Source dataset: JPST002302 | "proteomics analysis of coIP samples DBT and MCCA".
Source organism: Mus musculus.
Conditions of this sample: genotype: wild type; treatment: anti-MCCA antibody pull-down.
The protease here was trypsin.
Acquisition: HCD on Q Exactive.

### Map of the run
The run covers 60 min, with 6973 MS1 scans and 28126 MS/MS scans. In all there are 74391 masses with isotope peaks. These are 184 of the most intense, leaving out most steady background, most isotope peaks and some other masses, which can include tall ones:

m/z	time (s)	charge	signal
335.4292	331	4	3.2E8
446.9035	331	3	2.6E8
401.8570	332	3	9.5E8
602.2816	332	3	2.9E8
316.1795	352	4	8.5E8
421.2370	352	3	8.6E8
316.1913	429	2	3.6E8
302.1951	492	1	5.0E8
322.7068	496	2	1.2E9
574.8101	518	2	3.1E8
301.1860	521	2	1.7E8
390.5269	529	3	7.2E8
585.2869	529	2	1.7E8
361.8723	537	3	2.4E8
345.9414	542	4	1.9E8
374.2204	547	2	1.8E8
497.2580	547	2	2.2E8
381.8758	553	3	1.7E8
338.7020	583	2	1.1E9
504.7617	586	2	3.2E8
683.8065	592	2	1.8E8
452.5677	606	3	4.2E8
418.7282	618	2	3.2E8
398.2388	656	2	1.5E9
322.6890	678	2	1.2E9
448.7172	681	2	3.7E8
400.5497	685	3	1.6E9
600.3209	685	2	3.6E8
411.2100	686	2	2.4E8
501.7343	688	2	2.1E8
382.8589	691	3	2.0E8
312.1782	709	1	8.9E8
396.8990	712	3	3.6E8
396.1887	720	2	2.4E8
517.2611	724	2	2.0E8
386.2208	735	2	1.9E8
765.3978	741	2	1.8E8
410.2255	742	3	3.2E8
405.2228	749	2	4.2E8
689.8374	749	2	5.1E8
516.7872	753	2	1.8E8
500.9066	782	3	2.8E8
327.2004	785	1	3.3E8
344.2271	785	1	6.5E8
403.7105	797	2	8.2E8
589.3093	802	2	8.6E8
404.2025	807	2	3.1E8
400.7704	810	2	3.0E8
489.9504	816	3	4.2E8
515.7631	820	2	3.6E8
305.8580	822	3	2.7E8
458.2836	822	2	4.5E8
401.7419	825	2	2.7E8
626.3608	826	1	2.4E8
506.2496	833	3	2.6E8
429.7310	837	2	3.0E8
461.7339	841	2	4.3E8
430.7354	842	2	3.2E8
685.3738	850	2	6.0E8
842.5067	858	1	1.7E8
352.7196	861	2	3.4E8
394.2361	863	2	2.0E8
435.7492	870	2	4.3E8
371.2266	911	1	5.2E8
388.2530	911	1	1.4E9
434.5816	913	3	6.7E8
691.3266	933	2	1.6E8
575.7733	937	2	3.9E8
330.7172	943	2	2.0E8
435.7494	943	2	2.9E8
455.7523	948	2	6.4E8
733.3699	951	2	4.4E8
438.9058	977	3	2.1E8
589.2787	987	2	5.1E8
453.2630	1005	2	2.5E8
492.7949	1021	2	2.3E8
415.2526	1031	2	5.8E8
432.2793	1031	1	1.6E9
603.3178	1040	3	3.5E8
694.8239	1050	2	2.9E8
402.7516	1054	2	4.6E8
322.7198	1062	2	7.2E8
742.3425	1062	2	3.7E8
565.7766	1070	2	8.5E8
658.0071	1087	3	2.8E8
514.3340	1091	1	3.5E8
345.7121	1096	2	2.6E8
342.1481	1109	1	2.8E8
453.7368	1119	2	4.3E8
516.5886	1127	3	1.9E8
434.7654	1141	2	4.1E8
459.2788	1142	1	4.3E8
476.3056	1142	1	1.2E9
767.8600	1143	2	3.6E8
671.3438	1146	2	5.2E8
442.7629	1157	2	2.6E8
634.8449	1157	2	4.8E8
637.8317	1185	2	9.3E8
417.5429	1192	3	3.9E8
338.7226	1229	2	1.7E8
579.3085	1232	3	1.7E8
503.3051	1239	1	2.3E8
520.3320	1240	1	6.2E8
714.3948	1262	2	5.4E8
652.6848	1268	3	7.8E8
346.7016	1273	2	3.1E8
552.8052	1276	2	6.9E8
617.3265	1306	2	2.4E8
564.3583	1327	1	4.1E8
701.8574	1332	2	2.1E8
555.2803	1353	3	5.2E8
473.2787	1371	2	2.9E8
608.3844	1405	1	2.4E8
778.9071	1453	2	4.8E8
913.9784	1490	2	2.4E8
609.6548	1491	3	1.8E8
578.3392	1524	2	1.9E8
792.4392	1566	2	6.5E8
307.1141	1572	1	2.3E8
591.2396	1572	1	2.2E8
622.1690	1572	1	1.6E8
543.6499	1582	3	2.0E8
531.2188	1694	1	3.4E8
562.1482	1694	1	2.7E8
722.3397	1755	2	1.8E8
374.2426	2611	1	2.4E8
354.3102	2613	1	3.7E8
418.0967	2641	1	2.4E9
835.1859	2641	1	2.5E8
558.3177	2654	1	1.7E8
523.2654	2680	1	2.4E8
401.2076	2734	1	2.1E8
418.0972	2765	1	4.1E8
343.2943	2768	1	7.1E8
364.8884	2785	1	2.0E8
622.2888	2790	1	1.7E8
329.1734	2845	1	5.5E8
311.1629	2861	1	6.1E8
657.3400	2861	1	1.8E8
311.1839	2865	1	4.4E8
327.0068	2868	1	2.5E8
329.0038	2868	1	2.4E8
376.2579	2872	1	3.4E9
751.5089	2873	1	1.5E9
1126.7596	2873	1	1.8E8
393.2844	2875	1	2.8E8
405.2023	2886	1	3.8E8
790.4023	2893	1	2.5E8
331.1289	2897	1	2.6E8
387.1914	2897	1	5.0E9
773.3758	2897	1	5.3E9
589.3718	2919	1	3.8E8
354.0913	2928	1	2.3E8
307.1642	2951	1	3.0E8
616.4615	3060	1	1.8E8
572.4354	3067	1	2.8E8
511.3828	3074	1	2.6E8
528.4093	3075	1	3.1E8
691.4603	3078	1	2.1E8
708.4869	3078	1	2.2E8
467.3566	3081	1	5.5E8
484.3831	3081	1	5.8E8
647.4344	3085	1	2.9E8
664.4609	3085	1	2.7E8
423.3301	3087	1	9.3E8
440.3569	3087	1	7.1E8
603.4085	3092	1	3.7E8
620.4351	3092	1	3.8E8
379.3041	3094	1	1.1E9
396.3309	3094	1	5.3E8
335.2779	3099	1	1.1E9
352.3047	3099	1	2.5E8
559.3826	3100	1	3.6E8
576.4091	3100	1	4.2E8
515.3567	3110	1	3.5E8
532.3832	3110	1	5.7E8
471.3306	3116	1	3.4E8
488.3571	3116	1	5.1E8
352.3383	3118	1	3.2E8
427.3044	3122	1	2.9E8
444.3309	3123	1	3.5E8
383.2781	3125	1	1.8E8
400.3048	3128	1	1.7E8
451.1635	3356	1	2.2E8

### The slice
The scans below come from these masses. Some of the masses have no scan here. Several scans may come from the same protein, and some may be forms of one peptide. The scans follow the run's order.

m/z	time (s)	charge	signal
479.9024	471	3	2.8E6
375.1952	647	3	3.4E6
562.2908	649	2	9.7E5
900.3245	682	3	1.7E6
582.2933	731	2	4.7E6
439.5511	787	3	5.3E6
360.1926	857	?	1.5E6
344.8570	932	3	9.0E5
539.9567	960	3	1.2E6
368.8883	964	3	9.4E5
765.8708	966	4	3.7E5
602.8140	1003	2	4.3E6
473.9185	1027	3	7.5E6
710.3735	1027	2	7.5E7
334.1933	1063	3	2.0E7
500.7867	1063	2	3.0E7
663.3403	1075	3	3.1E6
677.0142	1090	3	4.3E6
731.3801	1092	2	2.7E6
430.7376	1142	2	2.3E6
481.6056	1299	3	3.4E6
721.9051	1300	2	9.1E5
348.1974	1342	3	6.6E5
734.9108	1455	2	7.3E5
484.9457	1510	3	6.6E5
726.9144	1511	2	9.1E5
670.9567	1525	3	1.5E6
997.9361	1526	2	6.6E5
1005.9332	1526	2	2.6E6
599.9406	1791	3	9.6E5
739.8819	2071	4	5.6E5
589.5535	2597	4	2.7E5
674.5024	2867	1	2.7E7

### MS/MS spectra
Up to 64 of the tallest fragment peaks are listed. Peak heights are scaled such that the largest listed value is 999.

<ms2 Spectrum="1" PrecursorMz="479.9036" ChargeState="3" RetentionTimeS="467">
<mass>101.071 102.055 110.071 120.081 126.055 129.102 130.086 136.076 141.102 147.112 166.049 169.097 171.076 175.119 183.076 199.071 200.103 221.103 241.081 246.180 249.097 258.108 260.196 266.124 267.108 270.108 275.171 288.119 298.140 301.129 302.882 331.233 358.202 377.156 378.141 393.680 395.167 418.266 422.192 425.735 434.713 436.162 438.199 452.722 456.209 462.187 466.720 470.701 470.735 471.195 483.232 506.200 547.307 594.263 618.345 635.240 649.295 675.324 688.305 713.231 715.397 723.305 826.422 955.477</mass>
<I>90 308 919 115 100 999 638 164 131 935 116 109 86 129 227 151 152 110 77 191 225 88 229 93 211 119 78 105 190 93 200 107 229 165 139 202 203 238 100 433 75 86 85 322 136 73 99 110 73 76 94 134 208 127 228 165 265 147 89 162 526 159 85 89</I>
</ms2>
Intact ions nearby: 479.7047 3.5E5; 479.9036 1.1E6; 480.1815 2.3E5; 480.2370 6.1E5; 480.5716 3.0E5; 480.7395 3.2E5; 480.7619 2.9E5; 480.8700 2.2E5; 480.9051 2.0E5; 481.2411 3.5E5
Best match: AQEHQEPAESALK (99%)
From: Ubiquinone biosynthesis O-methyltransferase, mitochondrial (Coq3, Q8BMS4)
Peak labels: 101.07: imm(Q), 102.06: imm(E), 110.07: imm(H), 129.10: y1-H2O, 130.09: y1-NH3, 141.10: int. PA-CO, 147.11: y1, 169.10: int. PA, 183.08: b2-NH3, 200.10: b2, 249.10: int. EH-H2O, 258.11: int. QE, 260.20: y2, 266.12: int. HQ, 267.11: int. EH, 270.11: int. AES-H2O, 288.12: int. AES, 298.14: int. EPA, 331.23: y3, 358.20: y7²⁺, 377.16: int. QEH-H2O, 395.17: int. QEH, 418.27: y4, 456.21: int. PAESA, 547.31: y5, 594.26: b5, 618.35: y6, 675.32: y12-NH3²⁺, 715.40: y7, 723.31: b6, 826.42: y8-H2O, 955.48: y9-NH3

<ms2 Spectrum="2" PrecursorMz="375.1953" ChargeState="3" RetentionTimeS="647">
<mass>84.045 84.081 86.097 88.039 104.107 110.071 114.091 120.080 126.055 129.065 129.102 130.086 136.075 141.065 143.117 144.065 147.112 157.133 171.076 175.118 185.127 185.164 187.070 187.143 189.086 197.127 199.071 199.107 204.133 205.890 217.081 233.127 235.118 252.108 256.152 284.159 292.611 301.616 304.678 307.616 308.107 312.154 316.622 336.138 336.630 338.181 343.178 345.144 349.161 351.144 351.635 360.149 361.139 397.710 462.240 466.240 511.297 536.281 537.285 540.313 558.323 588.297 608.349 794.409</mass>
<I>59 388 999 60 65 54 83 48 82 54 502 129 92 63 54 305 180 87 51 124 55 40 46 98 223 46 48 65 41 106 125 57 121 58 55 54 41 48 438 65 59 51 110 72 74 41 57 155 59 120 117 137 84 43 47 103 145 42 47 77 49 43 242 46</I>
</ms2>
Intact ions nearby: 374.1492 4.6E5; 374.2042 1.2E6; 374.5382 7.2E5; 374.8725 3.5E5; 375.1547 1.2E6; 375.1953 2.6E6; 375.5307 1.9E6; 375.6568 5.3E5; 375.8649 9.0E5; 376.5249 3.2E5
Best match: DTIADPHNLK (99%)
From: Oxaloacetate tautomerase Fahd2a, mitochondrial (Fahd2a, Q3TC72)
Peak labels: 84.08: imm(K-NH3), 86.10: imm(L/I), 88.04: a1, 110.07: imm(H), 129.10: y1-H2O, 130.09: y1-NH3, 147.11: y1, 189.09: a2, 199.07: b2-H2O, 217.08: b2, 256.15: y4²⁺, 304.68: y5²⁺, 312.15: b3-H2O, 349.16: int. PHN, 397.71: y7²⁺, 462.24: int. PHNL, 511.30: y4, 608.35: y5, 794.41: y7

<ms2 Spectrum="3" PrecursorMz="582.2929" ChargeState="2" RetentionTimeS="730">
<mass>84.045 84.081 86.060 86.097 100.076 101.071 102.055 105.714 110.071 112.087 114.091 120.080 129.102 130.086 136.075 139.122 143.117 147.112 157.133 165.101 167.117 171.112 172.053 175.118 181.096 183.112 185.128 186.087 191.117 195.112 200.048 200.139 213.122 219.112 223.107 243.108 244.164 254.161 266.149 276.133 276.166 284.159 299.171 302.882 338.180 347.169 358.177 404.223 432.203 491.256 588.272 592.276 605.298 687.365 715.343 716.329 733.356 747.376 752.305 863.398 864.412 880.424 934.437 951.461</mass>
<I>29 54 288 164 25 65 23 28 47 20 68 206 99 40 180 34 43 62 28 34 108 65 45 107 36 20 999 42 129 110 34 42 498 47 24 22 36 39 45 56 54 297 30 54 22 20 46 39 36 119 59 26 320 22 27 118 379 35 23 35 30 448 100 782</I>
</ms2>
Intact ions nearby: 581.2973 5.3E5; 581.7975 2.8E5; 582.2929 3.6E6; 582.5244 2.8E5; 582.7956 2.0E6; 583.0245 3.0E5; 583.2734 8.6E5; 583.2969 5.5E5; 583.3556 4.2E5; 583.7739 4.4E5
Best match: [+42.0106]-AVAFQNSQTR (65%)
From: Cytochrome b-c1 complex subunit 2, mitochondrial (Uqcrc2, Q9DB77), if the peptide is right
Peak labels: 84.05: imm(Q-NH3), 86.06: a1, 101.07: imm(Q), 112.09: imm(R-NH3), 120.08: imm(F), 143.12: int. VA-CO, 171.11: int. VA, 175.12: y1, 185.13: a2, 191.12: int. AF-CO, 195.11: b2-H2O, 213.12: b2, 219.11: int. AF, 243.11: int. QN, 266.15: b3-H2O, 276.13: int. FQ, 276.17: y2, 284.16: b3, 347.17: int. AFQ, 358.18: y6-H2O²⁺, 404.22: y3, 432.20: y7-NH3²⁺, 491.26: y4, 588.27: y5-NH3, 605.30: y5, 715.34: y6-H2O, 716.33: y6-NH3, 733.36: y6, 863.40: y7-NH3, 880.42: y7, 934.44: y8-NH3, 951.46: y8

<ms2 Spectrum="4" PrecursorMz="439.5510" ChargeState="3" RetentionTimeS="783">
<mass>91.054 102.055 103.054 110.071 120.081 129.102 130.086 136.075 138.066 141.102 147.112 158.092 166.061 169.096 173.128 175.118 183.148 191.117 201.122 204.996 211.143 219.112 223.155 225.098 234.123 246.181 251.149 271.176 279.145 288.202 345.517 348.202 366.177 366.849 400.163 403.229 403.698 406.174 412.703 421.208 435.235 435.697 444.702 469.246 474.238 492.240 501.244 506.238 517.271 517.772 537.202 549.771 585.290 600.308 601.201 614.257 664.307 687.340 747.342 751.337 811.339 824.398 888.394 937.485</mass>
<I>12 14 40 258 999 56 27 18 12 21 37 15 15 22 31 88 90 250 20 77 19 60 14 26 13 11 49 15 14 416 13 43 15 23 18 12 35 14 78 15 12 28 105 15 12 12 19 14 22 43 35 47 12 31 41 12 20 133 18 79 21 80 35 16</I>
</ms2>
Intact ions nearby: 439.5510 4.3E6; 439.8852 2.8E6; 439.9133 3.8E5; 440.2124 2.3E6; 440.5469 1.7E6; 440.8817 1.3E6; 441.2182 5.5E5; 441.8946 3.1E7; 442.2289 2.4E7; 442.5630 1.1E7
Best match: FAPLHSM[+15.9949]NDLR (99%)
From: Ubiquinone biosynthesis O-methyltransferase, mitochondrial (Coq3, Q8BMS4)
Peak labels: 110.07: imm(H), 120.08: imm(F), 141.10: int. AP-CO, 158.09: y1-NH3, 169.10: int. AP, 175.12: y1, 183.15: int. PL-CO, 191.12: a2, 211.14: int. PL, 219.11: b2, 223.16: int. LH-CO, 225.10: int. HS, 251.15: int. LH, 271.18: y2-NH3, 288.20: y2, 348.20: int. PLH, 366.85: y9³⁺, 403.23: y3, 412.70: y7-CH4SO²⁺, 435.24: int. PLHS, 435.70: y7-H2O²⁺, 444.70: y7²⁺, 469.25: y8-CH4SO²⁺, 492.24: y8-H2O²⁺, 501.24: y8²⁺, 517.27: y4, 517.77: y9-CH4SO²⁺, 549.77: y9²⁺, 585.29: y10²⁺, 600.31: y5-CH4SO, 664.31: y5, 687.34: y6-CH4SO, 751.34: y6, 824.40: y7-CH4SO, 888.39: y7, 937.49: y8-CH4SO

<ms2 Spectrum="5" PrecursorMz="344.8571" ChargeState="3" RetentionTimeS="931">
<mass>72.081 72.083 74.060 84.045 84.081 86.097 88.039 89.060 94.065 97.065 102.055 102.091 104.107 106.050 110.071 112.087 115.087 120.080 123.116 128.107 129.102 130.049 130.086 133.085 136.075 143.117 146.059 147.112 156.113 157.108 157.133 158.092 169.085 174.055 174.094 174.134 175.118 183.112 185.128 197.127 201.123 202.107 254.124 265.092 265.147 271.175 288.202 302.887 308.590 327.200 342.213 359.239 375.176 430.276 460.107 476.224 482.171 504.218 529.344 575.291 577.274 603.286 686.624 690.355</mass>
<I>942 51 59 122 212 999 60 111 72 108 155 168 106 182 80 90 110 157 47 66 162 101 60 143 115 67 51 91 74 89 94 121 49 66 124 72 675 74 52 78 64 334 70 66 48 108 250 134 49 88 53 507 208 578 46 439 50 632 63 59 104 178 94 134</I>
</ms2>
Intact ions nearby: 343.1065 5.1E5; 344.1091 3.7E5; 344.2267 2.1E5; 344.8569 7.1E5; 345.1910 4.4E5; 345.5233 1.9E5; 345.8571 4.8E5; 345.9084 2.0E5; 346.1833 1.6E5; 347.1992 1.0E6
Best match: RW[+31.9898]EVAALR (90%)
From: Cytochrome b-c1 complex subunit 2, mitochondrial (Uqcrc2, Q9DB77)
Peak labels: 72.08: imm(V), 84.05: imm(E-H2O), 86.10: imm(L/I), 102.06: imm(E), 112.09: imm(R-NH3), 157.11: y1-H2O, 157.13: int. AL-CO, 158.09: y1-NH3, 175.12: y1, 185.13: int. AL, 271.18: y2-NH3, 288.20: y2, 342.21: y3-NH3, 359.24: y3, 375.18: b2, 430.28: y4, 476.22: a3, 504.22: b3, 529.34: y5, 575.29: a4, 603.29: b4

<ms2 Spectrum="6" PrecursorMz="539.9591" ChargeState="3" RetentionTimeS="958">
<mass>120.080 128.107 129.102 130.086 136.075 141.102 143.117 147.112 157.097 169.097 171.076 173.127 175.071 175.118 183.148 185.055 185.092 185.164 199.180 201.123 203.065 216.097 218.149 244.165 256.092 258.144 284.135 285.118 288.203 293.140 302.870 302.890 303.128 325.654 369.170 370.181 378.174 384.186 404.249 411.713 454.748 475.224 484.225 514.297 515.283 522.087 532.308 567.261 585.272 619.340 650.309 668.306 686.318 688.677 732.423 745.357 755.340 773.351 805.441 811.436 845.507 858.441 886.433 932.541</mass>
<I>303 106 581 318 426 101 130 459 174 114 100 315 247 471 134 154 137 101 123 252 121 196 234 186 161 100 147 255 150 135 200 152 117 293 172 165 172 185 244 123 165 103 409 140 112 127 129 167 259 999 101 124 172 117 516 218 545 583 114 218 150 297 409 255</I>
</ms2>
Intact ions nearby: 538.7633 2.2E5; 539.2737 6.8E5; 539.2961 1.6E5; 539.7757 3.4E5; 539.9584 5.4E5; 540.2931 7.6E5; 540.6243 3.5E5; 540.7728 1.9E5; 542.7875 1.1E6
Best match: [+42.0106]-RGNNTTSLLSQSVAK (85%)
From: Cytochrome b-c1 complex subunit 2, mitochondrial (Uqcrc2, Q9DB77)
Peak labels: 129.10: y1-H2O, 130.09: y1-NH3, 147.11: y1, 201.12: y2-NH3, 216.10: int. NT, 218.15: y2, 258.14: y5-NH3²⁺, 284.14: b5-H2O²⁺, 285.12: int. SQS-H2O, 293.14: b5²⁺, 303.13: int. SQS, 370.18: b3, 378.17: b7-H2O²⁺, 404.25: y4, 484.23: b4, 514.30: y5-H2O, 515.28: y5-NH3, 532.31: y5, 567.26: b5-H2O, 585.27: b5, 619.34: y6, 668.31: b6-H2O, 686.32: b6, 732.42: y7, 745.36: a7, 755.34: b7-H2O, 773.35: b7, 845.51: y8, 858.44: a8, 886.43: b8, 932.54: y9

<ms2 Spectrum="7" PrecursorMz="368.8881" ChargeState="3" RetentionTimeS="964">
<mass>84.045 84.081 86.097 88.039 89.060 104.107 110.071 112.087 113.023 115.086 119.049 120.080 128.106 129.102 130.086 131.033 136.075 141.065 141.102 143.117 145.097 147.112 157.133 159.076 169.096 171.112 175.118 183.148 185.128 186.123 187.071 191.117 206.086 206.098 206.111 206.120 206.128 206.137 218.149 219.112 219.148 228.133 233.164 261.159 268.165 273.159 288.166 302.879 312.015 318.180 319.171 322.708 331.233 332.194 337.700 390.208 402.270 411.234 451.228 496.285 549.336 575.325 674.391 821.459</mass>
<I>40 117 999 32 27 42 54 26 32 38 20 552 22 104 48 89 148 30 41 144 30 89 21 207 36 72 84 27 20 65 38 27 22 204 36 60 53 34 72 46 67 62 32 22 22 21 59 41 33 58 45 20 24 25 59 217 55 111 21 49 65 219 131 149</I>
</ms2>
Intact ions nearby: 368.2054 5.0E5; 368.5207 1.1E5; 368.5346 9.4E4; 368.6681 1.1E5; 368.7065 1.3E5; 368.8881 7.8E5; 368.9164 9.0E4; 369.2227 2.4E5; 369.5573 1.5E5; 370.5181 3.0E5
Best match: IGLFVK[+57.0215]AGSR (90%)
From: Cytochrome b-c1 complex subunit 2, mitochondrial (Uqcrc2, Q9DB77)
Peak labels: 86.10: imm(L/I), 112.09: imm(R-NH3), 120.08: imm(F), 143.12: a2, 171.11: b2, 175.12: y1, 233.16: int. LF-CO, 261.16: int. LF, 288.17: y5²⁺, 318.18: int. GLF, 319.17: y3, 337.70: y6²⁺, 390.21: y4, 411.23: y7²⁺, 496.29: y9²⁺, 575.33: y5, 674.39: y6, 821.46: y7

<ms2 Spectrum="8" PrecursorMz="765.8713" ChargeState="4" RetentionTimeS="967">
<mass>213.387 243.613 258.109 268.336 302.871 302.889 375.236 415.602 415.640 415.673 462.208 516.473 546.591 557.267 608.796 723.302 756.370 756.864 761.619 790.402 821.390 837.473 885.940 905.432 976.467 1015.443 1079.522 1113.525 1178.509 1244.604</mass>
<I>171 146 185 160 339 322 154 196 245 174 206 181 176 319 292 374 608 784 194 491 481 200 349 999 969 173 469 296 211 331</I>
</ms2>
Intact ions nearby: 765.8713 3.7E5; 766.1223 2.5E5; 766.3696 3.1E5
Best match: AQEHQEPAESALKGETGALHAN[+0.9840]TSGSPSVR (60%)
From: Ubiquinone biosynthesis O-methyltransferase, mitochondrial (Coq3, Q8BMS4), if the peptide is right
Peak labels: 258.11: int. QE, 557.27: y11²⁺, 723.30: b6, 761.62: precursor-NH3⁴⁺, 790.40: y8, 821.39: y17²⁺, 905.43: y9, 976.47: y10, 1113.53: y11, 1178.51: b11

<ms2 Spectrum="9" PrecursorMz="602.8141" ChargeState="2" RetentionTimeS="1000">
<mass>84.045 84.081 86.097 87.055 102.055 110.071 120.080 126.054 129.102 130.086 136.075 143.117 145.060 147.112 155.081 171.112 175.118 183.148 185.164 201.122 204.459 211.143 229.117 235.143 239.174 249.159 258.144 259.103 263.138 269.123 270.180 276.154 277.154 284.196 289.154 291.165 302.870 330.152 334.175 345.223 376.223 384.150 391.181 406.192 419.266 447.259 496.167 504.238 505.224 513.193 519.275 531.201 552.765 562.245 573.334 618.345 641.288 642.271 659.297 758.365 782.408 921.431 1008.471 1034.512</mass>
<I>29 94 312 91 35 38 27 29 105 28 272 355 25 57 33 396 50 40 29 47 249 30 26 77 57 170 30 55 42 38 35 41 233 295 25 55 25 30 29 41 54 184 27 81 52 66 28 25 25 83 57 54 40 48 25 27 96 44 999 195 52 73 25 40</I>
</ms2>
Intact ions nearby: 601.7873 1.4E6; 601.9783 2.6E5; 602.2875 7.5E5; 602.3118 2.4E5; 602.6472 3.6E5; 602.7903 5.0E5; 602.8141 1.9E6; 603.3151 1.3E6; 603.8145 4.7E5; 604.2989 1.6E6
Best match: AVLYVPGNDEK (99%)
From: Citramalyl-CoA lyase, mitochondrial (Clybl, Q8R4N0)
Peak labels: 84.05: imm(E-H2O), 84.08: imm(K-NH3), 86.10: imm(L/I), 87.06: imm(N), 102.06: imm(E), 129.10: y1-H2O, 130.09: y1-NH3, 136.08: imm(Y), 143.12: a2, 147.11: y1, 155.08: int. PG, 171.11: b2, 235.14: int. YV-CO, 249.16: int. LY-CO, 258.14: y2-H2O, 263.14: int. YV, 269.12: int. PGN, 276.15: y2, 277.15: int. LY, 284.20: b3, 330.15: y6²⁺, 376.22: int. VLY, 384.15: int. PGND, 391.18: y3, 419.27: a4, 447.26: b4, 505.22: y4, 513.19: int. PGNDE, 562.25: y5, 641.29: y6-H2O, 642.27: y6-NH3, 659.30: y6, 758.37: y7, 921.43: y8, 1034.51: y9

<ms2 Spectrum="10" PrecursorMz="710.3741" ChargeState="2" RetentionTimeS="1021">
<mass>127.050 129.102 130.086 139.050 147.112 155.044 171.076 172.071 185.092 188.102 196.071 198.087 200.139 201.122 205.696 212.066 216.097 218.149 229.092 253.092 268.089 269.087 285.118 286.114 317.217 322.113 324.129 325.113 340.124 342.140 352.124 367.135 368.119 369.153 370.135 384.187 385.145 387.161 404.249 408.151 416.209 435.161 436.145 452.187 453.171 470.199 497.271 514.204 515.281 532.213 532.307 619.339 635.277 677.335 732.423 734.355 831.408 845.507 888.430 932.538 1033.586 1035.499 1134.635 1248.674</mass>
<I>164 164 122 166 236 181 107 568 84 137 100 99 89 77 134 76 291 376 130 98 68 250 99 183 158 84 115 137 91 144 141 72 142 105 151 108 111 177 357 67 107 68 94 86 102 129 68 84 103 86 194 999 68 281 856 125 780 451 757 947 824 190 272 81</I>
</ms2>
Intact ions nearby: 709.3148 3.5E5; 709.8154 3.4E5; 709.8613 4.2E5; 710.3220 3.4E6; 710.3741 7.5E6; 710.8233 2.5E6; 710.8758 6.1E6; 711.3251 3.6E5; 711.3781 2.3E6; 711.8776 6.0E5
Against scan 6, this peptide measures about 198.12 Da lighter. The peaks in common include scan 6's y1, y2, y4, y5, y6, y7, y8 and y9. Shifted by that mass: that scan's b5 to 387.16 (b4 here).
Best match: GNNTTSLLSQSVAK (99%)
From: Cytochrome b-c1 complex subunit 2, mitochondrial (Uqcrc2, Q9DB77)
Peak labels: 129.10: y1-H2O, 130.09: y1-NH3, 147.11: y1, 155.04: b2-NH3, 172.07: b2, 188.10: int. NT-CO, 198.09: int. NT-H2O, 200.14: y2-H2O, 201.12: y2-NH3, 216.10: int. NT, 218.15: y2, 229.09: int. NN, 269.09: b3-NH3, 286.11: b3, 317.22: y3, 369.15: b4-H2O, 370.14: b4-NH3, 387.16: b4, 404.25: y4, 416.21: int. LSQS, 470.20: b5-H2O, 515.28: y5-NH3, 532.31: y5, 619.34: y6, 732.42: y7, 845.51: y8, 932.54: y9, 1033.59: y10, 1134.64: y11, 1248.67: y12

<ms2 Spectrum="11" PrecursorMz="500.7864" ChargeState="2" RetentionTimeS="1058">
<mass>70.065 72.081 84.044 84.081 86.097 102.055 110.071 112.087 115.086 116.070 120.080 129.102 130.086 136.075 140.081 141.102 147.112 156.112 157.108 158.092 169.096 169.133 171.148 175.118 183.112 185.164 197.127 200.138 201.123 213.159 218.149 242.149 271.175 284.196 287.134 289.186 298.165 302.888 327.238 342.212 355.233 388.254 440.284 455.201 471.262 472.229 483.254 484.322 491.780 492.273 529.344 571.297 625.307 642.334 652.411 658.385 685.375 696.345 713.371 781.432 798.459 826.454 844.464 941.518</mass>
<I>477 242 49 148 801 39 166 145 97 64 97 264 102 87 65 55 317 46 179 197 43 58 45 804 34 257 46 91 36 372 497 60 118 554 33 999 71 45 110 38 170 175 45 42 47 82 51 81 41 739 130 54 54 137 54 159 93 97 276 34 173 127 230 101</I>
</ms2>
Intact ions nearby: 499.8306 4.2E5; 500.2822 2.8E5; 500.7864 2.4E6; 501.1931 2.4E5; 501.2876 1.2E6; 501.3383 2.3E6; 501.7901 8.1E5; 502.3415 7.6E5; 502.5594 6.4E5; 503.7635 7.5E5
Against scan 5, the neutral mass is about 31.99 Da lighter. The peaks in common include that scan's y1 and y5. Moved by the same mass: that scan's b3 to 472.23, b4 to 571.30.
Best match: RWEVAALR (99%)
From: Cytochrome b-c1 complex subunit 2, mitochondrial (Uqcrc2, Q9DB77)
Peak labels: 72.08: imm(V), 84.04: imm(E-H2O), 86.10: imm(L/I), 102.06: imm(E), 112.09: imm(R-NH3), 157.11: y1-H2O, 158.09: y1-NH3, 175.12: y1, 242.15: int. VAA, 271.18: y2-NH3, 342.21: y3-NH3, 355.23: int. VAAL, 455.20: b3-NH3, 472.23: b3, 491.78: precursor-H2O²⁺, 492.27: precursor-NH3²⁺, 529.34: y5, 571.30: b4, 625.31: b5-NH3, 642.33: b5, 658.39: y6, 685.38: a6, 696.35: b6-NH3, 713.37: b6, 798.46: a7, 826.45: b7, 844.46: y7

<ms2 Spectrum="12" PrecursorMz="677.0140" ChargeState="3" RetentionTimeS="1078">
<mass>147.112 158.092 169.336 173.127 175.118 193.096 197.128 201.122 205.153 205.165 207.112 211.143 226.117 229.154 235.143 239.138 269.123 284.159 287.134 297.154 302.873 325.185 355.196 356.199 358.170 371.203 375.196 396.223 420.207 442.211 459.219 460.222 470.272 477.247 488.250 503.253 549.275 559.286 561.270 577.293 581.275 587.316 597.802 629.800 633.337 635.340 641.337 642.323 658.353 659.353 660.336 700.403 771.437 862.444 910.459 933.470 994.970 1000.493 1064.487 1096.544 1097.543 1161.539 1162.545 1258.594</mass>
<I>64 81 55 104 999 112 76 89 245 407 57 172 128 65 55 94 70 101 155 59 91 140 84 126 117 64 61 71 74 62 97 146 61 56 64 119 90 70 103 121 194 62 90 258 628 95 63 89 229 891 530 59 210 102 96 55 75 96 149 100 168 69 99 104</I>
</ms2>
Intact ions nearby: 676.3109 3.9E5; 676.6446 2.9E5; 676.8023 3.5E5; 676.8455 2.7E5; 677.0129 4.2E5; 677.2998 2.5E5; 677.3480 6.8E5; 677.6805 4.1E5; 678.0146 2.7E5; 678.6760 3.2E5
Best match: APQVYVLPPPEEEM[+15.9949]TK[+57.0215]K (65%)
From: Immunoglobulin heavy constant gamma 2A (Ighg2a, P01865) (or a close relative), if the peptide is right
Peak labels: 147.11: y1, 297.15: b3, 396.22: b4, 549.28: y9-CH4SO²⁺, 559.29: b5, 581.28: y9²⁺, 597.80: y10-CH4SO²⁺, 629.80: y10²⁺, 658.35: b6, 771.44: b7, 1000.49: y8-CH4SO, 1064.49: y8, 1097.54: y9-CH4SO, 1161.54: y9, 1162.55: y9 13C, 1258.59: y10

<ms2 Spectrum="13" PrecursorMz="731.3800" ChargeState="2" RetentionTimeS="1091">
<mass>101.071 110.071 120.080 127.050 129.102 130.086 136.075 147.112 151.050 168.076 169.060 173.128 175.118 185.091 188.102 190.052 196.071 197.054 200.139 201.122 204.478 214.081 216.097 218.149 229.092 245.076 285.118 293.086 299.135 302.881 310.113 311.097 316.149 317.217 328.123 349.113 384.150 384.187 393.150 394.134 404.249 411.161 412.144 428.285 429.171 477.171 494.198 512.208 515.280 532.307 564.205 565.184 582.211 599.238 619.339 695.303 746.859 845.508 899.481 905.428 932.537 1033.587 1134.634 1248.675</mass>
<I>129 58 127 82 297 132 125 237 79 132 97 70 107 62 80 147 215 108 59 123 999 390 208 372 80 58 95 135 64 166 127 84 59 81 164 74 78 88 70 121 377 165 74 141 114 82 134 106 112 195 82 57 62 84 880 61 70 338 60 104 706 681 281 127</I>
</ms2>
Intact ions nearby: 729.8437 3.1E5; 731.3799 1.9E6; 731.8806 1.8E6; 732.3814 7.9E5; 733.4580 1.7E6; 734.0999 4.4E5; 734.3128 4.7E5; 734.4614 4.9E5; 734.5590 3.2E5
Best match: [+42.0106]-GNNTTSLLSQSVAK (45%)
From: Cytochrome b-c1 complex subunit 2, mitochondrial (Uqcrc2, Q9DB77), if the peptide is right
Peak labels: 101.07: imm(Q), 129.10: y1-H2O, 130.09: y1-NH3, 147.11: y1, 188.10: int. NT-CO, 196.07: b2-H2O, 197.05: b2-NH3, 200.14: y2-H2O, 201.12: y2-NH3, 214.08: b2, 216.10: int. NT, 218.15: y2, 229.09: int. NN, 310.11: b3-H2O, 311.10: b3-NH3, 317.22: y3, 328.12: b3, 404.25: y4, 411.16: b4-H2O, 412.14: b4-NH3, 429.17: b4, 512.21: b5-H2O, 515.28: y5-NH3, 532.31: y5, 599.24: b6-H2O, 619.34: y6, 845.51: y8, 932.54: y9, 1033.59: y10, 1134.63: y11, 1248.68: y12

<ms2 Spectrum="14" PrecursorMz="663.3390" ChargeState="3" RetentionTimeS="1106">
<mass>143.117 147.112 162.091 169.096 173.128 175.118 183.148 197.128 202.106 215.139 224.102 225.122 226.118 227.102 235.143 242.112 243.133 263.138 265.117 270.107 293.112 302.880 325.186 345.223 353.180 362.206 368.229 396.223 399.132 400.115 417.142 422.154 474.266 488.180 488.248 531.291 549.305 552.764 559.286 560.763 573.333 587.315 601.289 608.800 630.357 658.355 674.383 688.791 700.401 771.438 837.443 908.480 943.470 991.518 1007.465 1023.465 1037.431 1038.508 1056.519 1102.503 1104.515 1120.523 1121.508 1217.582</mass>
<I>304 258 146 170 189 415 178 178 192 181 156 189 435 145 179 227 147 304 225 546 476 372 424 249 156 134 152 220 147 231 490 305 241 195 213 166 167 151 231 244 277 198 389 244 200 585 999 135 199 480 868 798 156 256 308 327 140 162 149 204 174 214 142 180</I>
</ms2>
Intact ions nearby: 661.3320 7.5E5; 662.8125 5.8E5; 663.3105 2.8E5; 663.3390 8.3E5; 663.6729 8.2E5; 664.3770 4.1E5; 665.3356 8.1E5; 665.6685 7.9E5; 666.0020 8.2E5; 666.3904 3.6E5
Best match: APQVYVLPPP[+15.9949]EEEM[+15.9949]TKK (25%) / APQVYVLPP[+15.9949]PEEEM[+15.9949]TKK (15%) / APQVYVLP[+15.9949]PPEEEM[+15.9949]TKK (10%)
The site of the modification is ambiguous.
From: Immunoglobulin heavy constant gamma 2A (Ighg2a, P01865) (or a close relative), if the peptide is right
Peak labels, taking the likeliest candidate: 147.11: y1, 169.10: b2, 368.23: a4, 396.22: b4, 531.29: a5, 559.29: b5, 560.76: y9²⁺, 630.36: a6, 658.36: b6, 771.44: b7, 1023.47: y8, 1056.52: y9-CH4SO, 1102.50: y9-H2O, 1120.52: y9, 1217.58: y10

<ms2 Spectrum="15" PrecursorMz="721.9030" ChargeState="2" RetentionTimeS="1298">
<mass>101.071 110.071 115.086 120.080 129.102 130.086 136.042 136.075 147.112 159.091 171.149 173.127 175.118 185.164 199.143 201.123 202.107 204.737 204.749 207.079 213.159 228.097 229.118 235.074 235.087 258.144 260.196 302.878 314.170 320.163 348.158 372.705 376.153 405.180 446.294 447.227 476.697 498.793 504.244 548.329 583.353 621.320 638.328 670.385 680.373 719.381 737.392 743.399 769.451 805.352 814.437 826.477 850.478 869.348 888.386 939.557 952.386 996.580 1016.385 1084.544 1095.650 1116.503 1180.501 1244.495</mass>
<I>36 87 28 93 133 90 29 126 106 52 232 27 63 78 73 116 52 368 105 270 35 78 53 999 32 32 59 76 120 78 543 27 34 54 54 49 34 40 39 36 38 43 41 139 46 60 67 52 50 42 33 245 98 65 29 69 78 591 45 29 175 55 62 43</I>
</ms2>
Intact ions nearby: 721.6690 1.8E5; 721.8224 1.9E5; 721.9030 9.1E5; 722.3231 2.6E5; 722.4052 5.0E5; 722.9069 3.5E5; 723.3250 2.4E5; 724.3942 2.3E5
Best match: M[+31.9898]ALVGLGVSHSVLK (85%)
From: Cytochrome b-c1 complex subunit 2, mitochondrial (Uqcrc2, Q9DB77)
Peak labels: 110.07: imm(H), 129.10: y1-H2O, 130.09: y1-NH3, 136.04: a1, 147.11: y1, 185.16: int. LV-CO, 207.08: a2, 213.16: int. LV, 235.07: b2, 260.20: y2, 320.16: a3, 348.16: b3, 446.29: y4, 447.23: b4, 498.79: y10²⁺, 504.24: b5, 548.33: y11²⁺, 583.35: y5, 670.39: y6, 769.45: y7, 826.48: y8, 939.56: y9, 996.58: y10, 1084.54: b11, 1095.65: y11

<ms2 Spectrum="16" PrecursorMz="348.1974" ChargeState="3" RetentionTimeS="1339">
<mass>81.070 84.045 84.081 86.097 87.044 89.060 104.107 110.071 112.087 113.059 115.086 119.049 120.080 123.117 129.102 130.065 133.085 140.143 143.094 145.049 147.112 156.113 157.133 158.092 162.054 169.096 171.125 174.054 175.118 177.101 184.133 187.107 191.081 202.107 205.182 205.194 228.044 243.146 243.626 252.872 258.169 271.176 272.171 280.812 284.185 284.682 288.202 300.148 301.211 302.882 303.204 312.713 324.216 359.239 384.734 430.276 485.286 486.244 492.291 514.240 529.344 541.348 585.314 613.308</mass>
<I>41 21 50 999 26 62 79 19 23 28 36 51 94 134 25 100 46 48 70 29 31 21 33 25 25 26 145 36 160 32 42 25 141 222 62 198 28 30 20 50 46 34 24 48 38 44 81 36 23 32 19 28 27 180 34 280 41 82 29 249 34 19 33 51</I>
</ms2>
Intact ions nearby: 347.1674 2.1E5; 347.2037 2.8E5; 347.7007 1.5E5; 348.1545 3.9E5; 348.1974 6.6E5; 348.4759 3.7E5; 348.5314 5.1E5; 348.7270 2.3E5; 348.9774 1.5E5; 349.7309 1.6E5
Relative to scan 11, this peptide measures about 42.01 Da heavier. The peaks in common include scan 11's y1 and y5. Moved by the same mass: that scan's b3 to 514.24, b4 to 613.31.
Best match: [+42.0106]-RWEVAALR (80%)
From: Cytochrome b-c1 complex subunit 2, mitochondrial (Uqcrc2, Q9DB77), if the peptide is right
Peak labels: 84.05: imm(E-H2O), 86.10: imm(L/I), 112.09: imm(R-NH3), 158.09: y1-NH3, 171.13: a1, 175.12: y1, 271.18: y2-NH3, 288.20: y2, 359.24: y3, 430.28: y4, 486.24: a3, 514.24: b3, 529.34: y5, 585.31: a4, 613.31: b4

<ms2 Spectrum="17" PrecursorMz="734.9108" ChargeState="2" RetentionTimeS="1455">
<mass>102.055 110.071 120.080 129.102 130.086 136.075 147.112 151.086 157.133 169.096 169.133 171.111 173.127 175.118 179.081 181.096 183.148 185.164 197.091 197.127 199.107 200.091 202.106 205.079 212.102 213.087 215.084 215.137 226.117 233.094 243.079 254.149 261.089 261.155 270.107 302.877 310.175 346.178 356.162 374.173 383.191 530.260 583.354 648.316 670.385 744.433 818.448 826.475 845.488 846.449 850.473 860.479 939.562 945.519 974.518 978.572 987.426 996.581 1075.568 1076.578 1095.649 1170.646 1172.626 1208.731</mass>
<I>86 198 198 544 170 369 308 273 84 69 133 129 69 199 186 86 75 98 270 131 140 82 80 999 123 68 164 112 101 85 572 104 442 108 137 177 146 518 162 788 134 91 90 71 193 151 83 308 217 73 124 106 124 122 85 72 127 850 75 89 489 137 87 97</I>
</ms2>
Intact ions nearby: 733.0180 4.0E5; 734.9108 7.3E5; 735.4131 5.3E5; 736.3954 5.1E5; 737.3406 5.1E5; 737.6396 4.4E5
Relative to scan 15, this peptide measures about 26.02 Da heavier. Recurring here: scan 15's y1, y5, y6, y8, y9, y10 and y11. Moved by the same mass: that scan's b2 to 261.09, b3 to 374.17, b5 to 530.26.
Best match: [+42.0106]-M[+15.9949]ALVGLGVSHSVLK (75%)
From: Cytochrome b-c1 complex subunit 2, mitochondrial (Uqcrc2, Q9DB77), if the peptide is right
Peak labels: 110.07: imm(H), 129.10: y1-H2O, 130.09: y1-NH3, 147.11: y1, 171.11: int. GL, 197.09: b2-CH4SO, 233.09: a2, 243.08: b2-H2O, 261.09: b2, 310.18: b3-CH4SO, 346.18: a3, 356.16: b3-H2O, 374.17: b3, 530.26: b5, 583.35: y5, 670.39: y6, 826.48: y8, 939.56: y9, 978.57: y10-H2O, 996.58: y10, 1095.65: y11, 1208.73: y12

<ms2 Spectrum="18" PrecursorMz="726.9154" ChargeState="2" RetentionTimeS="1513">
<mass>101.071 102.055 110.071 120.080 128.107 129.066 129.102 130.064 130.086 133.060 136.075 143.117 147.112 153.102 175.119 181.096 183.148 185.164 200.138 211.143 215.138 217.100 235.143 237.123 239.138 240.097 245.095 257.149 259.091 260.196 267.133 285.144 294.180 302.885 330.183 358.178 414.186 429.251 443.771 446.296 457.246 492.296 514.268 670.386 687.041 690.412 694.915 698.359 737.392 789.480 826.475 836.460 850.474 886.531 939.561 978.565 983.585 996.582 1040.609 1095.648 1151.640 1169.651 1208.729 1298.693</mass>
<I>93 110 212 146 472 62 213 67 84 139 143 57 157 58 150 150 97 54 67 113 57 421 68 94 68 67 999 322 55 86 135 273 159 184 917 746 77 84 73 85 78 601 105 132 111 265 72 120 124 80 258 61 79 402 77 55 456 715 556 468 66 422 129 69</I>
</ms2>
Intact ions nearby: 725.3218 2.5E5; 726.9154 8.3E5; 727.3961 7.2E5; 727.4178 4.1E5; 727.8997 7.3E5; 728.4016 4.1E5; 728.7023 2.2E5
Against scan 15, the neutral mass is about 10.02 Da heavier. Recurring here: scan 15's y1, y2, y4, y6, y8, y9, y10 and y11. Shifted by that mass: that scan's b2 to 245.10, b3 to 358.18, b4 to 457.25, b5 to 514.27.
Best match: [+26.0157]-M[+15.9949]ALVGLGVSHSVLK (85%)
From: Cytochrome b-c1 complex subunit 2, mitochondrial (Uqcrc2, Q9DB77)
Peak labels: 110.07: imm(H), 129.10: y1-H2O, 130.09: y1-NH3, 147.11: y1, 181.10: b2-CH4SO, 217.10: a2, 245.10: b2, 260.20: y2, 294.18: b3-CH4SO, 330.18: a3, 358.18: b3, 429.25: a4, 446.30: y4, 457.25: b4, 514.27: b5, 670.39: y6, 694.92: precursor-CH4SO²⁺, 826.48: y8, 939.56: y9, 978.57: y10-H2O, 996.58: y10, 1095.65: y11, 1208.73: y12

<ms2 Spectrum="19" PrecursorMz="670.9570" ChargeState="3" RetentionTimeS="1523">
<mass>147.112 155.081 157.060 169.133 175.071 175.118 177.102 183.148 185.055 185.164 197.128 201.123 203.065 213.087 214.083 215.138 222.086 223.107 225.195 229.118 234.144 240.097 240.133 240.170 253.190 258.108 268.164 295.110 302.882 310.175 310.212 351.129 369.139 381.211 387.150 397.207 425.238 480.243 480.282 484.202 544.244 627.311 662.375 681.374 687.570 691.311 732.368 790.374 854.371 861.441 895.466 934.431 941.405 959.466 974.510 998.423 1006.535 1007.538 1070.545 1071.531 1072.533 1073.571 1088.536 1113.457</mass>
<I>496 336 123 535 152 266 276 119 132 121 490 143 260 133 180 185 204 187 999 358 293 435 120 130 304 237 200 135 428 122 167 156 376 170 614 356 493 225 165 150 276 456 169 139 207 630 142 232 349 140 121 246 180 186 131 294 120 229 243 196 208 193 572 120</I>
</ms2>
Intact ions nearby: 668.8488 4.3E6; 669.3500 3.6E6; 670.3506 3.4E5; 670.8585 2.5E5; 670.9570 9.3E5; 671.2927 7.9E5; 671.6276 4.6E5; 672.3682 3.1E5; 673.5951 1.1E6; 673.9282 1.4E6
Best match: [+42.0106]-NTEPVLDSDGSYFM[+15.9949]YSK (90%)
From: Immunoglobulin heavy constant gamma 2A (Ighg2a, P01865) (or a close relative)
Peak labels: 147.11: y1, 157.06: b1, 234.14: y2, 240.10: b2-H2O, 258.11: b2, 310.21: int. PVL, 369.14: b3-H2O, 387.15: b3, 397.21: y3, 425.24: int. PVLD, 480.24: y4-CH4SO, 484.20: b4, 544.24: y4, 627.31: y5-CH4SO, 691.31: y5, 790.37: y6-CH4SO, 854.37: y6, 934.43: y8-CH4SO, 941.41: y7, 998.42: y8, 1113.46: y9

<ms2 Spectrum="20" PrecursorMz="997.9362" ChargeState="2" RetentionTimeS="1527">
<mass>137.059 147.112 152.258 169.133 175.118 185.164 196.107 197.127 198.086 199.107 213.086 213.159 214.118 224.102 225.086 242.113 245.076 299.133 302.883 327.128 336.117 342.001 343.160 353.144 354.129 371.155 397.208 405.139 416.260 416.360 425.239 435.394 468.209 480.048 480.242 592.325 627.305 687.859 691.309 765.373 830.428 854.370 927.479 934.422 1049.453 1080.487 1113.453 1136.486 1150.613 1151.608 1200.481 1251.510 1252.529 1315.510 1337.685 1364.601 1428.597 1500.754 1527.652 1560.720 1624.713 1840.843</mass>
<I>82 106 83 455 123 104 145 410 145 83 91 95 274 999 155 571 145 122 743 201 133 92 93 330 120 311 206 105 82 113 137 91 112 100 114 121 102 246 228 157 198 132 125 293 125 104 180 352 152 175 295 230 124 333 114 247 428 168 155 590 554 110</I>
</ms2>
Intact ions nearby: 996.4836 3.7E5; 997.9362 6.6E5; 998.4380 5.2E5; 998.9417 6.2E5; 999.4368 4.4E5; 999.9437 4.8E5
Against scan 19, the neutral mass is about 15.99 Da lighter. Recurring here: that scan's y1, y3, y5, y6 and y9. Shifted by that mass: that scan's b2 to 242.11, b3 to 371.16, b4 to 468.21.
Best match: [+26.0157]-NTEPVLDSDGSYFM[+15.9949]YSK (80%)
From: Immunoglobulin heavy constant gamma 2A (Ighg2a, P01865) (or a close relative), if the peptide is right
Peak labels: 147.11: y1, 169.13: int. PV-CO, 185.16: int. VL-CO, 197.13: int. PV, 213.16: int. VL, 214.12: a2, 224.10: b2-H2O, 225.09: b2-NH3, 242.11: b2, 343.16: a3, 353.14: b3-H2O, 354.13: b3-NH3, 371.16: b3, 397.21: y3, 425.24: int. PVLD, 468.21: b4, 480.24: y4-CH4SO, 691.31: y5, 854.37: y6, 934.42: y8-CH4SO, 1049.45: y9-CH4SO, 1113.45: y9, 1136.49: y10-CH4SO, 1200.48: y10, 1251.51: y11-CH4SO, 1315.51: y11, 1364.60: y12-CH4SO, 1428.60: y12, 1527.65: y13, 1560.72: y14-CH4SO, 1624.71: y14

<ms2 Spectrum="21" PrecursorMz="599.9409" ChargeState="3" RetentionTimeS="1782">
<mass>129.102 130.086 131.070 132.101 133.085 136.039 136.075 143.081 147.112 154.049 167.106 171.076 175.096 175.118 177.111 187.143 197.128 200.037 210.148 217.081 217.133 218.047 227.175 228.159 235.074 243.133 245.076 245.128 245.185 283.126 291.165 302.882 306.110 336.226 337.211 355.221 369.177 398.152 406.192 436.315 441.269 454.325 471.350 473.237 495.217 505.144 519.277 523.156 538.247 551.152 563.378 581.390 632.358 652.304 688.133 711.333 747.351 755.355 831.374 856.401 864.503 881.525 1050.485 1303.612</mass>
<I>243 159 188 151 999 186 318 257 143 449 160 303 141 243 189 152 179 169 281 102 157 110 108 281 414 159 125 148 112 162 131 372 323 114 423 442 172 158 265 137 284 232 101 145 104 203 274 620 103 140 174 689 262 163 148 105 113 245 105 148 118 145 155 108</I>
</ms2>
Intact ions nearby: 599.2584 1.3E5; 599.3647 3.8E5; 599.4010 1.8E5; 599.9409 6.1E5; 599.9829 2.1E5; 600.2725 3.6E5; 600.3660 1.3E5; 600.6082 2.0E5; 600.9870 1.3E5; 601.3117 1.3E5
Best match: SM[+15.9949]AASGNLGHTPFLDEL + a sodium ion in place of a proton (+21.982 Da) (site open) (40%)
From: Cytochrome b-c1 complex subunit 2, mitochondrial (Uqcrc2, Q9DB77), if the peptide is right
Peak labels: 132.10: y1, 171.08: b2-CH4SO, 235.07: b2, 283.13: y2, 306.11: b3, 398.15: y3, 711.33: y13²⁺, 755.36: y6, 856.40: y7, 1050.49: y9

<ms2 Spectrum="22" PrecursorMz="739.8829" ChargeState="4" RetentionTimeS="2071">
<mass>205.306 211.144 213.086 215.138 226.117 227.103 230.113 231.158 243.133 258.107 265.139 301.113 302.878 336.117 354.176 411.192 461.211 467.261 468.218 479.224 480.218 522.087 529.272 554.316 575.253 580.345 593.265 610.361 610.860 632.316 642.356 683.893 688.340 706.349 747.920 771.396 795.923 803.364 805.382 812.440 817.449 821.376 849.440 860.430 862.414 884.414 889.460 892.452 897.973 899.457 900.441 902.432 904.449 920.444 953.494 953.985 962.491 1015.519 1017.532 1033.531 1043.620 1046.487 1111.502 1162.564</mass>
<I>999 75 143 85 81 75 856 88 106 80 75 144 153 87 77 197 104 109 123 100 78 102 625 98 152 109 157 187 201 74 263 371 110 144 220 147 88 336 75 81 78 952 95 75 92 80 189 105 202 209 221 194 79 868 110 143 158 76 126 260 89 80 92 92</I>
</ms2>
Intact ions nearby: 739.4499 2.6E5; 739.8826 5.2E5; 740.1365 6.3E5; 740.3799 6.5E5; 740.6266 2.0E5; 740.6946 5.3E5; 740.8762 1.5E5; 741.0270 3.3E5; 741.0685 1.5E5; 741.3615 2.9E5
Best match: [+43.0058]-LGEHNINVLEGNEQFIDAANIIKHPK (30%)
From: trypsin (Try10, Q792Z1), if the peptide is right
Peak labels: 258.11: int. DAA, 301.11: int. EGN, 354.18: b6²⁺, 411.19: b7²⁺, 480.22: b4, 610.36: y11²⁺, 610.86: y11²⁺ 13C, 683.89: y12²⁺, 747.92: y13²⁺, 803.36: b7-H2O, 812.44: y14²⁺, 821.38: b7, 889.46: y16-NH3²⁺, 892.45: a8, 897.97: y16²⁺, 902.43: b8-H2O, 920.44: b8, 953.49: y17-H2O²⁺, 953.99: y17-NH3²⁺, 962.49: y17²⁺, 1015.52: b9-H2O, 1033.53: b9, 1111.50: b20²⁺, 1162.56: b10

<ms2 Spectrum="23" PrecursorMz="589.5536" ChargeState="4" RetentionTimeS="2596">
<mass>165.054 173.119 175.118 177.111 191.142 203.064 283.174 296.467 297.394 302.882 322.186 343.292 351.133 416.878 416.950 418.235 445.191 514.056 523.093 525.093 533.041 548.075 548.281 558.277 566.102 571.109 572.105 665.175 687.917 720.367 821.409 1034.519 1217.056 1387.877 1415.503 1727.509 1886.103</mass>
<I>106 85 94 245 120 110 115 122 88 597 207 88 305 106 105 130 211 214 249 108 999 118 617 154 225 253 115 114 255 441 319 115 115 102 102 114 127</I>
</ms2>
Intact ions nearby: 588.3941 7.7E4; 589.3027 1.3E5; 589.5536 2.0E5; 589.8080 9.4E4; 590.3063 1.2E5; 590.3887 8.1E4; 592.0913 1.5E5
Best match: SDIEILM[+15.9949]EFLLNVTTAPEFR as its M+1 isotope (90%)
From: Cytochrome b-c1 complex subunit 2, mitochondrial (Uqcrc2, Q9DB77)
Peak labels: 175.12: y1, 203.06: b2, 322.19: y2, 445.19: b4, 548.28: y4, 558.28: b5, 720.37: y6, 821.41: y7, 1034.52: y9

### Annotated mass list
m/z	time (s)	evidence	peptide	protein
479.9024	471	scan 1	AQEHQEPAESALK	Coq3
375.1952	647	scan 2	DTIADPHNLK	Fahd2a
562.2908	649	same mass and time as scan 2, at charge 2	DTIADPHNLK	Fahd2a
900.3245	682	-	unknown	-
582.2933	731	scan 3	[+42.0106]-AVAFQNSQTR (uncertain)	Uqcrc2, if the peptide is right
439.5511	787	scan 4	FAPLHSM[+15.9949]NDLR	Coq3
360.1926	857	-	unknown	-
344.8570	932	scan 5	RW[+31.9898]EVAALR	Uqcrc2
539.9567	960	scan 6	[+42.0106]-RGNNTTSLLSQSVAK	Uqcrc2
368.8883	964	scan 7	IGLFVK[+57.0215]AGSR	Uqcrc2
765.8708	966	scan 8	AQEHQEPAESALKGETGALHAN[+0.9840]TSGSPSVR (uncertain)	Coq3, if the peptide is right
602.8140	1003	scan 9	AVLYVPGNDEK	Clybl
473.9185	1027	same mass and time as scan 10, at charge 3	GNNTTSLLSQSVAK	Uqcrc2
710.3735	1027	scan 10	GNNTTSLLSQSVAK	Uqcrc2
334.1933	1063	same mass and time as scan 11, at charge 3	RWEVAALR	Uqcrc2
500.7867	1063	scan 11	RWEVAALR	Uqcrc2
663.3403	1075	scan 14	APQVYVLPPP[+15.9949]EEEM[+15.9949]TKK (only a guess)	Ighg2a (or a close relative), if the peptide is right
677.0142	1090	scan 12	APQVYVLPPPEEEM[+15.9949]TK[+57.0215]K (uncertain)	Ighg2a (or a close relative), if the peptide is right
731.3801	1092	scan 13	[+42.0106]-GNNTTSLLSQSVAK (only a guess)	Uqcrc2, if the peptide is right
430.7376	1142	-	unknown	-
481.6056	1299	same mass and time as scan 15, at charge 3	M[+31.9898]ALVGLGVSHSVLK	Uqcrc2
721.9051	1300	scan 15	M[+31.9898]ALVGLGVSHSVLK	Uqcrc2
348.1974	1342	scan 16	[+42.0106]-RWEVAALR (uncertain)	Uqcrc2, if the peptide is right
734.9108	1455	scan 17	[+42.0106]-M[+15.9949]ALVGLGVSHSVLK (uncertain)	Uqcrc2, if the peptide is right
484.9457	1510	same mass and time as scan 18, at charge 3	[+26.0157]-M[+15.9949]ALVGLGVSHSVLK	Uqcrc2
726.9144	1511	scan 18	[+26.0157]-M[+15.9949]ALVGLGVSHSVLK	Uqcrc2
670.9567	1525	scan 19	[+42.0106]-NTEPVLDSDGSYFM[+15.9949]YSK	Ighg2a (or a close relative)
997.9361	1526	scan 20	[+26.0157]-NTEPVLDSDGSYFM[+15.9949]YSK (uncertain)	Ighg2a (or a close relative), if the peptide is right
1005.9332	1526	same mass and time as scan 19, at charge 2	[+42.0106]-NTEPVLDSDGSYFM[+15.9949]YSK	Ighg2a (or a close relative)
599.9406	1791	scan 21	SM[+15.9949]AASGNLGHTPFLDEL + a sodium ion in place of a proton (+21.982 Da) (site open) (only a guess)	Uqcrc2, if the peptide is right
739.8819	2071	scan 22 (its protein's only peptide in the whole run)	[+43.0058]-LGEHNINVLEGNEQFIDAANIIKHPK (only a guess)	Try10, if the peptide is right (rests on one peptide)
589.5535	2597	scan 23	SDIEILM[+15.9949]EFLLNVTTAPEFR as its M+1 isotope	Uqcrc2
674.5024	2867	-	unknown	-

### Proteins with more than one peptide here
- Scans 1 and 4: 2 peptides of Ubiquinone biosynthesis O-methyltransferase, mitochondrial (Coq3, Q8BMS4). These scans cover residues 115-125 and 336-348 of its 370 residues. Scan 8 may belong here too.
- Scans 5, 6, 7, 10, 11, 15, 18 and 23: 6 peptides of Cytochrome b-c1 complex subunit 2, mitochondrial (Uqcrc2, Q9DB77). These scans cover residues 61-70, 128-155, 218-231 and 301-315 of its 453 residues. Scans 3, 13, 16, 17 and 21 may belong here too.